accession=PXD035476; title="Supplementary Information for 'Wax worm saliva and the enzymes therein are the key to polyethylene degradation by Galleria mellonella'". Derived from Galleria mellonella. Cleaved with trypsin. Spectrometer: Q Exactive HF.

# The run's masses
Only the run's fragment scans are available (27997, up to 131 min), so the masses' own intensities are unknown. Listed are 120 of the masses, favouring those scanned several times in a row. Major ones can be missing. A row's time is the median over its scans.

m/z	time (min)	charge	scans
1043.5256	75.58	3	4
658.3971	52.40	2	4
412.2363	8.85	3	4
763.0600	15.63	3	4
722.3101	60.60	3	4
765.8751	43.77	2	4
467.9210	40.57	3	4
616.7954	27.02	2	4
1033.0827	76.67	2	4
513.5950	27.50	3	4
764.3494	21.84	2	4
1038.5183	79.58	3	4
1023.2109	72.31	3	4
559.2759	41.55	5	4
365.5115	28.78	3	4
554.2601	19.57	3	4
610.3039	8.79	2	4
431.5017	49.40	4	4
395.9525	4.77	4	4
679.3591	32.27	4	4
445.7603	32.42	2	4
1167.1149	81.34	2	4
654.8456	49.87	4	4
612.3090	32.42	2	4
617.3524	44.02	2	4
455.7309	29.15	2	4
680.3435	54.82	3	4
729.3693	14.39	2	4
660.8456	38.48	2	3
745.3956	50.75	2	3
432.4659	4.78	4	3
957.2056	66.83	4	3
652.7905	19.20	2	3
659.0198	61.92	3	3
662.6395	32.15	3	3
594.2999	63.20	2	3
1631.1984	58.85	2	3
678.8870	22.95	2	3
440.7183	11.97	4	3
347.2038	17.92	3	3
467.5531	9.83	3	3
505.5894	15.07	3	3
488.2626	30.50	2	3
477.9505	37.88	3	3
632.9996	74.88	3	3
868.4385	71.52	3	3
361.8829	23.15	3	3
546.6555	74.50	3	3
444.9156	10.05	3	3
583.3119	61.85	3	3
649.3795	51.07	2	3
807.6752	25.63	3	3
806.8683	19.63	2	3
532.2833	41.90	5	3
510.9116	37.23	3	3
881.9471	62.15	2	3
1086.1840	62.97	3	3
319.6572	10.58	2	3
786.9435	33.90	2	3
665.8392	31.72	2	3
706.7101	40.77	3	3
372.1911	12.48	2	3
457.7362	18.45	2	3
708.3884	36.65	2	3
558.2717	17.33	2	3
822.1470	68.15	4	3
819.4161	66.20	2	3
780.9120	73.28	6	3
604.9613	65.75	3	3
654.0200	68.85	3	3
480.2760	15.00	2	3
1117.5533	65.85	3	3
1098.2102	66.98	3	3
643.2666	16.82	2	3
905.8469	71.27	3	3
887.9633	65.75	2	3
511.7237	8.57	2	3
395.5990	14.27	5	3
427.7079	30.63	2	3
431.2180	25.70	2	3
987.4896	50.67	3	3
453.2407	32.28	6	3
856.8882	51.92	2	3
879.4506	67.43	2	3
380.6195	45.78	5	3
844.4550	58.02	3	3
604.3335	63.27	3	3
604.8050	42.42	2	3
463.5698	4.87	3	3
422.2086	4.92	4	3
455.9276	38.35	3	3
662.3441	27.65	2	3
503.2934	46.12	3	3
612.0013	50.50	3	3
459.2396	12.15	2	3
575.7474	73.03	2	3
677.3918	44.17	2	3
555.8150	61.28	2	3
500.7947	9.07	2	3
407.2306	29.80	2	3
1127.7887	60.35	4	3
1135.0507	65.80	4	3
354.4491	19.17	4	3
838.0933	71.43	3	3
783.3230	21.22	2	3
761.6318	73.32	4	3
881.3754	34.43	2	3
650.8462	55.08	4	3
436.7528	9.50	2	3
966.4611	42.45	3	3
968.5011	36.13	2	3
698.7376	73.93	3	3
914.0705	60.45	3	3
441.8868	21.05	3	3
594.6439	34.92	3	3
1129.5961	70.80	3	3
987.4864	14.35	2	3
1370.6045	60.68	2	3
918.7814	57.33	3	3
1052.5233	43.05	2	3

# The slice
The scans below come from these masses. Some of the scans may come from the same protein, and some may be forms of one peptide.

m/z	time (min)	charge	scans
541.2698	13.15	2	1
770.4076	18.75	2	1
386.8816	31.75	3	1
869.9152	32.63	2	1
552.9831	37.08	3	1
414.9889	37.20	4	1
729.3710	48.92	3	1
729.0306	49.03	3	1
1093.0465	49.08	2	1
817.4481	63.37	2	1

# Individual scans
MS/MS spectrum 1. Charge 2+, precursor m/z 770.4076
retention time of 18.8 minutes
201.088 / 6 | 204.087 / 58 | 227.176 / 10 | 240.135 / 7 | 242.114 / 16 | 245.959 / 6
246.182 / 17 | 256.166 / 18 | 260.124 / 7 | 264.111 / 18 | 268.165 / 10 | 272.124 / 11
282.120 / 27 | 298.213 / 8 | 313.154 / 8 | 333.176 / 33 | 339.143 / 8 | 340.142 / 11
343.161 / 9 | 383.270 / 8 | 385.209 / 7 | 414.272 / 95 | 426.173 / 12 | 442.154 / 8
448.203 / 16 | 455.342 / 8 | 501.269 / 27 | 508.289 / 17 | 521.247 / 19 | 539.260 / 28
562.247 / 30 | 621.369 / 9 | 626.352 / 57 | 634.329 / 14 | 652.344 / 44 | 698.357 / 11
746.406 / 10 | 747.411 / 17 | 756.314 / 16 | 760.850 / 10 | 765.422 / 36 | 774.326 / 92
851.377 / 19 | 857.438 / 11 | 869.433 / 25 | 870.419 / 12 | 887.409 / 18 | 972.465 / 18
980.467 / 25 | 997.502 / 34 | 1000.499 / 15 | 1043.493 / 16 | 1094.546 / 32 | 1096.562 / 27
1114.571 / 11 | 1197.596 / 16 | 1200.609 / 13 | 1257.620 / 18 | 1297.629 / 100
Match: LAASTVQNEPDPAVK 99%
Protein: glutathione transferase (LOC113513651, A0ABM3MUR9)
Peak labels: 246.182 y2, 414.272 y4, 626.352 y6, 869.433 y8, 997.502 y9, 1096.562 y10, 1197.596 y11, 256.166 b3, 980.467 y9-NH3, 242.114 AST-H2O internal, 260.124 AST internal, 268.165 PAV internal

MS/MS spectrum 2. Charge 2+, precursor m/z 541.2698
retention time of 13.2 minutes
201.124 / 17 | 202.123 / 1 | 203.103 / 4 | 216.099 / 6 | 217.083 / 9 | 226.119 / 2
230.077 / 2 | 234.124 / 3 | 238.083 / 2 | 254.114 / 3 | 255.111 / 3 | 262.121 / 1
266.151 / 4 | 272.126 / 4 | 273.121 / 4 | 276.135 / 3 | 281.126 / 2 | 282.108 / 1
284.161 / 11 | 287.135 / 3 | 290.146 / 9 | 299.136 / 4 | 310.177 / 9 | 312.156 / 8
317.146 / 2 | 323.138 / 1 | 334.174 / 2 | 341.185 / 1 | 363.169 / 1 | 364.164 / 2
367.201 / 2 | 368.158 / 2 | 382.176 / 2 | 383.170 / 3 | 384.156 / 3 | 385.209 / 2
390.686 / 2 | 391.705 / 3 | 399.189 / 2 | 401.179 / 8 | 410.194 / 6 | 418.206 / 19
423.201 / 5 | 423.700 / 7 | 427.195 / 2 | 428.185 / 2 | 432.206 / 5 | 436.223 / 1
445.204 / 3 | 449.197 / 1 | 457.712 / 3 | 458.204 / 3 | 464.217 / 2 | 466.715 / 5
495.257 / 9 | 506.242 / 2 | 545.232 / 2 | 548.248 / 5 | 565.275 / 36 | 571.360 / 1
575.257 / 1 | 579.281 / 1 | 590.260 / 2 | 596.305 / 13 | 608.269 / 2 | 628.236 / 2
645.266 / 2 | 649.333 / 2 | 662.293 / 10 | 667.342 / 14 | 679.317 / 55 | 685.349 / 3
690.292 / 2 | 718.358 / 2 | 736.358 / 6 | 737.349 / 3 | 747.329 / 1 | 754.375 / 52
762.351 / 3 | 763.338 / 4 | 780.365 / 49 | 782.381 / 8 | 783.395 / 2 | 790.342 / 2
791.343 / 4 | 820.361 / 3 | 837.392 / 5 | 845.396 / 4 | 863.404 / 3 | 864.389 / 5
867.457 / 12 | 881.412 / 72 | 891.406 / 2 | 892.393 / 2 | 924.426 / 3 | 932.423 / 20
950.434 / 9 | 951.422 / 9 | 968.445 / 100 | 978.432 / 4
Match: ISTTNFQDR 99%
Protein: Carboxypeptidase B-like (LOC113513300, A0A6J3BX79)
Peak labels: 290.146 y2, 418.206 y3, 565.275 y4, 679.317 y5, 780.365 y6, 390.686 y6++, 881.412 y7, 968.445 y8, 201.124 b2, 273.121 y2-NH3, 401.179 y3-NH3, 548.248 y4-NH3, 662.293 y5-NH3, 762.351 y6-H2O, 763.338 y6-NH3, 382.176 y6-NH3++, 863.404 y7-H2O, 864.389 y7-NH3, 432.206 y7-H2O++, 950.434 y8-H2O, 951.422 y8-NH3, 284.161 b3-H2O, 385.209 b4-H2O, 203.103 TT internal, 216.099 TN internal, 234.124 NF-CO internal, 262.121 NF internal, 276.135 FQ internal, 299.136 TTN-H2O internal, 317.146 TTN internal, 363.169 TNF internal, 464.217 TTNF internal

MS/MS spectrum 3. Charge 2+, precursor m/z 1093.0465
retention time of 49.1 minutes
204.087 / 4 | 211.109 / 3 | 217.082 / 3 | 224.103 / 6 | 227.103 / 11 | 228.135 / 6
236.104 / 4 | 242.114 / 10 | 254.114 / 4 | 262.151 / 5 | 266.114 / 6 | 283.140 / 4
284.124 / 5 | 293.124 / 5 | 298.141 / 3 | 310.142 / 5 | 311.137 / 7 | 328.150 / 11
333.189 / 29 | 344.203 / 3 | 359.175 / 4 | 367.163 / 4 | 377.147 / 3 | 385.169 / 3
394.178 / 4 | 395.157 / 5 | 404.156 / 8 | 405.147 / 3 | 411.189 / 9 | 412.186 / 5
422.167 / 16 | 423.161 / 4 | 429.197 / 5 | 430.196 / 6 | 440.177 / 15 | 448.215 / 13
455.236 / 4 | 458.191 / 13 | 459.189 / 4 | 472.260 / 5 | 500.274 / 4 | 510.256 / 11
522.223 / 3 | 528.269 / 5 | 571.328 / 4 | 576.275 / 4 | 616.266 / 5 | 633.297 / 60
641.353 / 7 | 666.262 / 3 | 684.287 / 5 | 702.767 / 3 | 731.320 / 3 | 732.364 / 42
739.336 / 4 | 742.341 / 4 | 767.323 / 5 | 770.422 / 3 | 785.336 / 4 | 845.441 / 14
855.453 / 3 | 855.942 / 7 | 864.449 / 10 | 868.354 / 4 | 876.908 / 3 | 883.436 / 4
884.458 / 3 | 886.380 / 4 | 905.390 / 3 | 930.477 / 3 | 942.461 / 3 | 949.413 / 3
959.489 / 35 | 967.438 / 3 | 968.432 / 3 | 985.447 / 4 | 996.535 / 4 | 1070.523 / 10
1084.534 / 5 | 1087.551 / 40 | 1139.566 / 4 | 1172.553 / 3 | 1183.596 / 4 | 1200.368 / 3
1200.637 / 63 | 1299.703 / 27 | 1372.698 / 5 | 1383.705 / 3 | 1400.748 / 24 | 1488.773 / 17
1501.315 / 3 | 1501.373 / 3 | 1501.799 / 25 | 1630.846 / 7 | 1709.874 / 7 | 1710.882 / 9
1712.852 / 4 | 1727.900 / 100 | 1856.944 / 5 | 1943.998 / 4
Match: GPSSEPETTVLQNIVGQDASR 99%
Protein: Carboxypeptidase B-like (LOC113513300, A0A6J3BX79)
Peak labels: 262.151 y2, 333.189 y3, 448.215 y4, 576.275 y5, 633.297 y6, 732.364 y7, 845.441 y8, 959.489 y9, 1087.551 y10, 1200.637 y11, 1299.703 y12, 1400.748 y13, 1501.799 y14, 1630.846 y15, 1727.900 y16, 864.449 y16++, 1856.944 y17, 242.114 b3, 458.191 b5, 684.287 b7, 785.336 b8, 886.380 b9, 985.447 b10, 616.266 y6-NH3, 942.461 y9-NH3, 1070.523 y10-NH3, 1183.596 y11-NH3, 641.353 y12-H2O++, 1709.874 y16-H2O, 1710.882 y16-NH3, 855.453 y16-H2O++, 855.942 y16-NH3++, 224.103 b3-H2O, 311.137 b4-H2O, 440.177 b5-H2O, 767.323 b8-H2O, 967.438 b10-H2O, 430.196 a5, 1084.534 precursor-NH3++, 217.082 SE internal, 227.103 EP internal, 228.135 NI internal, 310.142 PET-H2O internal, 328.150 PET internal, 429.197 PETT internal, 528.269 PETTV internal

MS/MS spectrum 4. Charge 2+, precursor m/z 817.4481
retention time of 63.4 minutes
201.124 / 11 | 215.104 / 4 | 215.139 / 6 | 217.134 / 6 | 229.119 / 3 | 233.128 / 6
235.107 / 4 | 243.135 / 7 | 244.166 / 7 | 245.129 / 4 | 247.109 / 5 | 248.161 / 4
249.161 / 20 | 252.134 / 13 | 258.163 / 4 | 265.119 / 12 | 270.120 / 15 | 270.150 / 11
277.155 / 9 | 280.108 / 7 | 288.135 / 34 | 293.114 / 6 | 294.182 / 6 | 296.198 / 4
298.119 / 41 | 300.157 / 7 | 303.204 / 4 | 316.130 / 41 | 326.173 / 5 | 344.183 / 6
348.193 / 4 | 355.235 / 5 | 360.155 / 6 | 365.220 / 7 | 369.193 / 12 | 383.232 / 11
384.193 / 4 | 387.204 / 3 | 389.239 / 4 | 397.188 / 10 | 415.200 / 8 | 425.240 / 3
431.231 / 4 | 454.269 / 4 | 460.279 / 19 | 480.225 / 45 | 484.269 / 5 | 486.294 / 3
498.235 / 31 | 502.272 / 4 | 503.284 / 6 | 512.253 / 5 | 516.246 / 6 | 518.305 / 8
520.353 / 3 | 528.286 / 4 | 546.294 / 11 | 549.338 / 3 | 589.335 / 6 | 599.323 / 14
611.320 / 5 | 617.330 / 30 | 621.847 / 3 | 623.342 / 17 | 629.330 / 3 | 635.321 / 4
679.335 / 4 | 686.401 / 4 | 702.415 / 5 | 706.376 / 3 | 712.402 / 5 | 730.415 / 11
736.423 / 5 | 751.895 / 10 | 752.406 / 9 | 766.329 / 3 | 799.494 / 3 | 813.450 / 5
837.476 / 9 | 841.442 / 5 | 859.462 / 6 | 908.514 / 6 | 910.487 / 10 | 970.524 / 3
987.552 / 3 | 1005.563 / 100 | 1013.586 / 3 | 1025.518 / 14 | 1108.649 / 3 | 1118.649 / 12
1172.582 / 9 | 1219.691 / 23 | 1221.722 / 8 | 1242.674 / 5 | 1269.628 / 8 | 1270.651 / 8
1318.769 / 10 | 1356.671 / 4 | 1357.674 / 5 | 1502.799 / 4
Match: EWVTLPATLYAIEK 99%
Protein: Carboxypeptidase B-like (LOC113513300, A0A6J3BX79)
Peak labels: 389.239 y3, 460.279 y4, 623.342 y5, 736.423 y6, 837.476 y7, 908.514 y8, 1005.563 y9, 503.284 y9++, 1118.649 y10, 1219.691 y11, 1318.769 y12, 316.130 b2, 415.200 b3, 516.246 b4, 629.330 b5, 987.552 y9-H2O, 298.119 b2-H2O, 397.188 b3-H2O, 498.235 b4-H2O, 611.320 b5-H2O, 288.135 a2, 387.204 a3, 201.124 VT internal, 215.139 TL internal, 235.107 YA internal, 243.135 IE internal, 348.193 LYA internal, 383.232 TLPA internal, 546.294 PATLY internal, 617.330 PATLYA internal
Probable co-eluting peptide: LYSPFDSTSDLLFK [z=2] - 277.155 b2, 294.182 y2, 520.353 y4, 910.487 y8, 1025.518 y9, 1172.582 y10, 1356.671 y12

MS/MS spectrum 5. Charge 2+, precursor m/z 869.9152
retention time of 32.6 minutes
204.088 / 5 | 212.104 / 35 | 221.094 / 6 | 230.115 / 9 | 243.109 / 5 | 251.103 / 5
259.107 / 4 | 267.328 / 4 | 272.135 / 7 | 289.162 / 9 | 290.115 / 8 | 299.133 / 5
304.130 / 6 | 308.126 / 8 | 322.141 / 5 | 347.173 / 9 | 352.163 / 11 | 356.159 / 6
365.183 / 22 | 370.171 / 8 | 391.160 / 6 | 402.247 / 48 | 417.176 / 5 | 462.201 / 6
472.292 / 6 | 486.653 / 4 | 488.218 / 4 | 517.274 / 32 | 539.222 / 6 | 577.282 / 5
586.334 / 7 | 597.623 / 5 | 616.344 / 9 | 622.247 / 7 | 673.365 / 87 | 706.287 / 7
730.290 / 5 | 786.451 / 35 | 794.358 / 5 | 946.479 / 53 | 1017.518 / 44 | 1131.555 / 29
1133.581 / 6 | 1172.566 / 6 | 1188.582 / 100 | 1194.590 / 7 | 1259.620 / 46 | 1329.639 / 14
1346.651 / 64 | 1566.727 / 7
Match: ATGYSAGNAC(cam)IGVDLNR 99%
Protein: Carboxypeptidase B-like (LOC113513300, A0A6J3BX79)
Peak labels: 289.162 y2, 402.247 y3, 517.274 y4, 616.344 y5, 673.365 y6, 786.451 y7, 946.479 y8, 1017.518 y9, 1131.555 y10, 1188.582 y11, 1259.620 y12, 1346.651 y13, 1566.727 y15, 230.115 b3, 272.135 y2-NH3, 212.104 b3-H2O, 462.201 b5-H2O, 221.094 GY internal, 243.109 AGN internal, 251.103 YS internal, 290.115 GYS-H2O internal, 304.130 TGY-H2O internal, 308.126 GYS internal, 322.141 TGY internal

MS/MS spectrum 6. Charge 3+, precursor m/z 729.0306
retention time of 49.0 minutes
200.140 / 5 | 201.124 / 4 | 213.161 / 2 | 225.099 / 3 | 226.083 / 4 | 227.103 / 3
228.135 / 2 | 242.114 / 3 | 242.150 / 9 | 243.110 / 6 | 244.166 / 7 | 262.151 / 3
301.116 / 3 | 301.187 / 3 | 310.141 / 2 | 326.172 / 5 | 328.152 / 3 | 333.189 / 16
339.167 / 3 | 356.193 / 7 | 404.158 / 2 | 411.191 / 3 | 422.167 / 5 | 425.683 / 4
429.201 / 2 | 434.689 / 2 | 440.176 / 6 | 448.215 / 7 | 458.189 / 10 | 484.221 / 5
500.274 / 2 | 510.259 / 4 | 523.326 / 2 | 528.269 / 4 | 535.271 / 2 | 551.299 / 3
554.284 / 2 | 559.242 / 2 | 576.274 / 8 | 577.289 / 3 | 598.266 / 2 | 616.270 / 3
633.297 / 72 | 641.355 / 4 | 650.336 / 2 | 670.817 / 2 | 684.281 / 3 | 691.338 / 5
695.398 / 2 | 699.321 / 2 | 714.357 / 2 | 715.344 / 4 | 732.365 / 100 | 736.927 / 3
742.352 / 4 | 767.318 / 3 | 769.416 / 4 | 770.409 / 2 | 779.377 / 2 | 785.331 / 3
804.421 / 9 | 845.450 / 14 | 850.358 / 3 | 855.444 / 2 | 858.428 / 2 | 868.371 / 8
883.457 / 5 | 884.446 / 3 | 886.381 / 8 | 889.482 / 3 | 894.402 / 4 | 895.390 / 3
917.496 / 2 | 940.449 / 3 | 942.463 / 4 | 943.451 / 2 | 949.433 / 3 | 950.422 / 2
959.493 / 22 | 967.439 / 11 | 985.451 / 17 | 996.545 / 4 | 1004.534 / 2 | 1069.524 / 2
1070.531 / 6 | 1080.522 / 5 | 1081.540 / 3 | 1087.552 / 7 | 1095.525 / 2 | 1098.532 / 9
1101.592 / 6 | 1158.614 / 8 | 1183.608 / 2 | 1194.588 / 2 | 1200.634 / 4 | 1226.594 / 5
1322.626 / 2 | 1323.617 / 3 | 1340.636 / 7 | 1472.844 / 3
Same neutral mass as scan 3, at another charge and at about the same time. Shared peaks include that scan's y4, y5, y6, y7, y8, y9, y10 and y11.
Match: GPSSEPETTVLQNIVGQDASR 99%
Protein: Carboxypeptidase B-like (LOC113513300, A0A6J3BX79)
Peak labels: 262.151 y2, 333.189 y3, 448.215 y4, 576.274 y5, 633.297 y6, 732.365 y7, 845.450 y8, 959.493 y9, 1087.552 y10, 1200.634 y11, 242.114 b3, 458.189 b5, 684.281 b7, 785.331 b8, 886.381 b9, 985.451 b10, 1098.532 b11, 1226.594 b12, 1340.636 b13, 616.270 y6-NH3, 714.357 y7-H2O, 715.344 y7-NH3, 942.463 y9-NH3, 1070.531 y10-NH3, 535.271 y10-H2O++, 1183.608 y11-NH3, 641.355 y12-H2O++, 855.444 y16-H2O++, 440.176 b5-H2O, 767.318 b8-H2O, 868.371 b9-H2O, 967.439 b10-H2O, 1080.522 b11-H2O, 1322.626 b13-H2O, 1323.617 b13-NH3, 200.140 NI-CO internal, 201.124 TV internal, 213.161 VL internal, 227.103 EP internal, 228.135 NI internal, 242.150 LQ internal, 243.110 QN internal, 301.116 GQD internal, 310.141 PET-H2O internal, 328.152 PET internal, 356.193 LQN internal, 429.201 PETT internal, 528.269 PETTV internal

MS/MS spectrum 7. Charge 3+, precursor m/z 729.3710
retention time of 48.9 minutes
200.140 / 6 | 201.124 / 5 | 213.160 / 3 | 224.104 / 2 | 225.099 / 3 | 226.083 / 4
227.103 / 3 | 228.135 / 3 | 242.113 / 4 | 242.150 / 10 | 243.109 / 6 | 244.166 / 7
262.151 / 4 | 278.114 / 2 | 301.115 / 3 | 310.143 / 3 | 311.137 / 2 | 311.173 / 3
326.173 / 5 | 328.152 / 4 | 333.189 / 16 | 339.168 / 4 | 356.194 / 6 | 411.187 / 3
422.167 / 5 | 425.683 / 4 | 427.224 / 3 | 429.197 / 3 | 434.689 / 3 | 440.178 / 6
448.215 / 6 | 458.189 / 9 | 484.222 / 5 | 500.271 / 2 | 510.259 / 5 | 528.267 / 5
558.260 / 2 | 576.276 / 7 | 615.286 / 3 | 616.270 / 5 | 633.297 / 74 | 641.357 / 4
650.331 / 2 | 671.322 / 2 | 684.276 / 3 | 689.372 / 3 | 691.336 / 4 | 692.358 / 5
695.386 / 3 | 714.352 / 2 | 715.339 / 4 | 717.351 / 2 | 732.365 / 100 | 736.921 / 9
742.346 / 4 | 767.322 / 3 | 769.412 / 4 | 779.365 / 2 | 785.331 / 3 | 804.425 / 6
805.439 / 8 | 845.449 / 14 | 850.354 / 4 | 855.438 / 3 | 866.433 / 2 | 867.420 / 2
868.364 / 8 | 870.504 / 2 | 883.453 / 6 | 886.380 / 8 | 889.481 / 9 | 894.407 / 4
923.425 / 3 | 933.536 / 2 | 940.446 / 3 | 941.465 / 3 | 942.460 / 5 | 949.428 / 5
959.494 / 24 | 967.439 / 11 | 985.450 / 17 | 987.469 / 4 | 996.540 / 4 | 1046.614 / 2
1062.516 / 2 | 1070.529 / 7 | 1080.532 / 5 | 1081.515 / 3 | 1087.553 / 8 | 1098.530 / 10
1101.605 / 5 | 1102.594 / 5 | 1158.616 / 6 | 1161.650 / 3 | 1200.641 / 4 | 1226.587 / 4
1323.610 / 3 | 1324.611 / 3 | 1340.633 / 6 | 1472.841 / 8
Match: GPSSEPETTVLQNIVGQDASR via the M+1 peak 90%
Protein: Carboxypeptidase B-like (LOC113513300, A0A6J3BX79)
Peak labels: 262.151 y2, 333.189 y3, 448.215 y4, 576.276 y5, 633.297 y6, 732.365 y7, 845.449 y8, 959.494 y9, 1087.553 y10, 1200.641 y11, 242.113 b3, 458.189 b5, 684.276 b7, 785.331 b8, 886.380 b9, 985.450 b10, 1098.530 b11, 1226.587 b12, 1340.633 b13, 558.260 y5-H2O, 615.286 y6-H2O, 616.270 y6-NH3, 714.352 y7-H2O, 715.339 y7-NH3, 942.460 y9-NH3, 1070.529 y10-NH3, 641.357 y12-H2O++, 692.358 y13-NH3++, 855.438 y16-H2O++, 224.104 b3-H2O, 311.137 b4-H2O, 440.178 b5-H2O, 767.322 b8-H2O, 868.364 b9-H2O, 967.439 b10-H2O, 1080.532 b11-H2O, 1323.610 b13-NH3, 200.140 NI-CO internal, 201.124 TV internal, 213.160 VL internal, 227.103 EP internal, 228.135 NI internal, 242.150 LQ internal, 243.109 QN internal, 301.115 GQD internal, 328.152 PET internal, 356.194 LQN internal, 429.197 PETT internal, 528.267 PETTV internal, 1324.611 b13-NH3 M+1

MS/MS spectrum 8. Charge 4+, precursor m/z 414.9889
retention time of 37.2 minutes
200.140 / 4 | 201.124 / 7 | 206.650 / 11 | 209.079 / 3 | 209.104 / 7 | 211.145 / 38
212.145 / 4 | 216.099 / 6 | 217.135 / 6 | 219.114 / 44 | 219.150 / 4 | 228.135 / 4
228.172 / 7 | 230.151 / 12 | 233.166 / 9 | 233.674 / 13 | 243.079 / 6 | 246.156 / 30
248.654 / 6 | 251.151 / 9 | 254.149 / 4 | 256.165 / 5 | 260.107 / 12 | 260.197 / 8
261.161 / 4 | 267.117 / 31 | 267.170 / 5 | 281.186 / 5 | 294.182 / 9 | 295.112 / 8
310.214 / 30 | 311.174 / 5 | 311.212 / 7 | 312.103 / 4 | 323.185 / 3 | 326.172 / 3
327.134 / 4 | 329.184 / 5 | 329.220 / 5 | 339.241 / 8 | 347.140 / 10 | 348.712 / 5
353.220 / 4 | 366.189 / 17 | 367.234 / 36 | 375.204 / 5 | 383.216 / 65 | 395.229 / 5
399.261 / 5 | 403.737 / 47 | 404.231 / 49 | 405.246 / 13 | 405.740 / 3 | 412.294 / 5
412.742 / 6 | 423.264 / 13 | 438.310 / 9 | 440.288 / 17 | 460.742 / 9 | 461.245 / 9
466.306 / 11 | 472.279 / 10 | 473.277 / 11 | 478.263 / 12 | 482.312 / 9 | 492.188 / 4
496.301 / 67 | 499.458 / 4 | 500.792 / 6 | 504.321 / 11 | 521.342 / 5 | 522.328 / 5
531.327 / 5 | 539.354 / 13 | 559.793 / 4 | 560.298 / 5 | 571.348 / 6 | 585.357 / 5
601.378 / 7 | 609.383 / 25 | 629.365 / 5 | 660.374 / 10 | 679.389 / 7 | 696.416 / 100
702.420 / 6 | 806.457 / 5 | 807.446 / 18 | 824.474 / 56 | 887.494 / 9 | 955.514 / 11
Match: TKPIVYMQSLLHAR 99%
Protein: Carboxypeptidase B-like (LOC113513300, A0A6J3BX79)
Peak labels: 246.156 y2, 383.216 y3, 496.301 y4, 248.654 y4++, 609.383 y5, 696.416 y6, 348.712 y6++, 824.474 y7, 412.742 y7++, 955.514 y8, 478.263 y8++, 559.793 y9++, 230.151 b2, 440.288 b4, 539.354 b5, 702.420 b6, 366.189 y3-NH3, 679.389 y6-NH3, 806.457 y7-H2O, 807.446 y7-NH3, 403.737 y7-H2O++, 404.231 y7-NH3++, 423.264 b4-NH3, 521.342 b5-H2O, 522.328 b5-NH3, 412.294 a4, 201.124 SL internal, 209.104 HA internal, 211.145 PI internal, 216.099 QS internal, 251.151 LH internal, 260.107 MQ internal, 267.117 YM-CO internal, 295.112 YM internal, 310.214 PIV internal, 311.174 QSL-H2O internal, 329.184 QSL internal, 339.241 KPI internal, 347.140 MQS internal, 438.310 KPIV internal, 473.277 PIVY internal, 560.298 y9++ M+1

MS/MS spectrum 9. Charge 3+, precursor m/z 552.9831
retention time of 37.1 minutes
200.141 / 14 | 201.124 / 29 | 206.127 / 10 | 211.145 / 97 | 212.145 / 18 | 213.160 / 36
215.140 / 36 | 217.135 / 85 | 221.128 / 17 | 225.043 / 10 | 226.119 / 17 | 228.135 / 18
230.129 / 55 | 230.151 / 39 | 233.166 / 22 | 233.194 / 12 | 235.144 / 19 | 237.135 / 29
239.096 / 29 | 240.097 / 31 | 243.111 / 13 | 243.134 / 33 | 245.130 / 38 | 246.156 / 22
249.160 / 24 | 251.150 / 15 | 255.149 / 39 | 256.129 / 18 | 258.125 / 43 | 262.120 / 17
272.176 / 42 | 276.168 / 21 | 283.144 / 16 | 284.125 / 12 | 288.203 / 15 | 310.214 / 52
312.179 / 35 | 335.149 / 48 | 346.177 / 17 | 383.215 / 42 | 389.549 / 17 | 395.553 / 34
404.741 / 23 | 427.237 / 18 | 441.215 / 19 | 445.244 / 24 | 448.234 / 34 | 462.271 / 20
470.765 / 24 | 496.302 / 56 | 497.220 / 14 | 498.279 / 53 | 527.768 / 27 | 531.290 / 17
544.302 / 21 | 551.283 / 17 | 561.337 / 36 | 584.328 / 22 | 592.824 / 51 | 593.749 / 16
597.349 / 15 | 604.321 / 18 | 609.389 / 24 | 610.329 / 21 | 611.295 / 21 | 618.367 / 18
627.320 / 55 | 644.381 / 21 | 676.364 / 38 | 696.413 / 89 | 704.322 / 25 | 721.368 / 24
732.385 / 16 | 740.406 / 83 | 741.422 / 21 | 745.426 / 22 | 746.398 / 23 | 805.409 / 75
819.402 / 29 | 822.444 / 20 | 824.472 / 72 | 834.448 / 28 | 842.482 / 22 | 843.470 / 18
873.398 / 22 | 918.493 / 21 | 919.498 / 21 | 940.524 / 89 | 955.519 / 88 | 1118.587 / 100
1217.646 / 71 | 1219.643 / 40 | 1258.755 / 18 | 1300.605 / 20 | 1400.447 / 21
The same neutral mass as scan 8, in a different charge state and at about the same time. The peaks in common include that scan's b2, y2, y3, y4, y5, y6, y7 and y8.
Match: TKPIVYMQSLLHAR 99%
Protein: Carboxypeptidase B-like (LOC113513300, A0A6J3BX79)
Peak labels: 246.156 y2, 383.215 y3, 496.302 y4, 609.389 y5, 696.413 y6, 824.472 y7, 955.519 y8, 1118.587 y9, 1217.646 y10, 230.151 b2, 551.283 y9-NH3++, 310.214 PIV internal, 604.321 PIVYM internal

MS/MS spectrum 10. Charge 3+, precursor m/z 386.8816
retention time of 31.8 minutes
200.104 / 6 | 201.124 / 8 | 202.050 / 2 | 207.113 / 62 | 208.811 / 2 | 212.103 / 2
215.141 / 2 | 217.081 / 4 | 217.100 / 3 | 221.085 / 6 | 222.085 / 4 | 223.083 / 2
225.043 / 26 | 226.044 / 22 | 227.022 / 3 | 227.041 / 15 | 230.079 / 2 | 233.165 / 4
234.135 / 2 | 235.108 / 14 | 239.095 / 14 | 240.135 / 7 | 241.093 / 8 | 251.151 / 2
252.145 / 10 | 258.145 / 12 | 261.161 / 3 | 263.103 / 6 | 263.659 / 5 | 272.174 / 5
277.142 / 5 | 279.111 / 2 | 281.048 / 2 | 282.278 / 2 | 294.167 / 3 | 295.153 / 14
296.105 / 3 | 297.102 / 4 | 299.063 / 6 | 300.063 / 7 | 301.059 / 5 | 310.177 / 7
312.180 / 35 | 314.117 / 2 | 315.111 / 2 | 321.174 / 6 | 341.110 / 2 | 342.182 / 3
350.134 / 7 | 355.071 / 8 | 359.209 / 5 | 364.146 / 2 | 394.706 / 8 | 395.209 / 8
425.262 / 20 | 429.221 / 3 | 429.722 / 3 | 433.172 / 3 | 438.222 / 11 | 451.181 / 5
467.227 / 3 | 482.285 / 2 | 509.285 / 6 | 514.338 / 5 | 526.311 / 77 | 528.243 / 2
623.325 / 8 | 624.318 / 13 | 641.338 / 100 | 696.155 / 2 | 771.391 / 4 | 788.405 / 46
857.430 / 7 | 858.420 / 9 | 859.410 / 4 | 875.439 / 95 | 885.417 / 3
Match: IGLSFDTIHR 99%
Protein: Carboxypeptidase B-like (LOC113513300, A0A6J3BX79)
Peak labels: 312.180 y2, 425.262 y3, 526.311 y4, 263.659 y4++, 641.338 y5, 321.174 y5++, 788.405 y6, 394.706 y6++, 875.439 y7, 438.222 y7++, 294.167 y2-H2O, 295.153 y2-NH3, 509.285 y4-NH3, 623.325 y5-H2O, 857.430 y7-H2O, 858.420 y7-NH3, 429.221 y7-H2O++, 201.124 LS internal, 207.113 SF-CO internal, 215.141 TI internal, 217.081 DT internal, 217.100 SF-H2O internal, 235.108 SF internal, 240.135 GLS-H2O internal, 251.151 IH internal, 258.145 GLS internal, 263.103 FD internal, 350.134 SFD internal, 451.181 SFDT internal, 467.227 DTIH internal, 395.209 y6++ M+1, 429.722 y7-H2O++ M+1

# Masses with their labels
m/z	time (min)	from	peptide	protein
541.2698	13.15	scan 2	ISTTNFQDR	Carboxypeptidase B-like (A0A6J3BX79)
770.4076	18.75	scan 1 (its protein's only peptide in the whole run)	LAASTVQNEPDPAVK	glutathione transferase (A0ABM3MUR9) (rests on one peptide)
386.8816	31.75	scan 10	IGLSFDTIHR	Carboxypeptidase B-like (A0A6J3BX79)
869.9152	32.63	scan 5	ATGYSAGNAC(cam)IGVDLNR	Carboxypeptidase B-like (A0A6J3BX79)
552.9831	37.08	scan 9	TKPIVYMQSLLHAR	Carboxypeptidase B-like (A0A6J3BX79)
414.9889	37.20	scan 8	TKPIVYMQSLLHAR	Carboxypeptidase B-like (A0A6J3BX79)
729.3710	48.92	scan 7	GPSSEPETTVLQNIVGQDASR via the M+1 peak	Carboxypeptidase B-like (A0A6J3BX79)
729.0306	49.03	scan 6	GPSSEPETTVLQNIVGQDASR	Carboxypeptidase B-like (A0A6J3BX79)
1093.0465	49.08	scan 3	GPSSEPETTVLQNIVGQDASR	Carboxypeptidase B-like (A0A6J3BX79)
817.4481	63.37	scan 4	EWVTLPATLYAIEK	Carboxypeptidase B-like (A0A6J3BX79)

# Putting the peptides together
- Scans 2, 3, 4, 5, 6, 7, 8, 9 and 10: 6 peptides of Carboxypeptidase B-like (LOC113513300, A0A6J3BX79). These scans cover residues 116-125, 163-199, 241-257 and 280-300 of its 432 residues.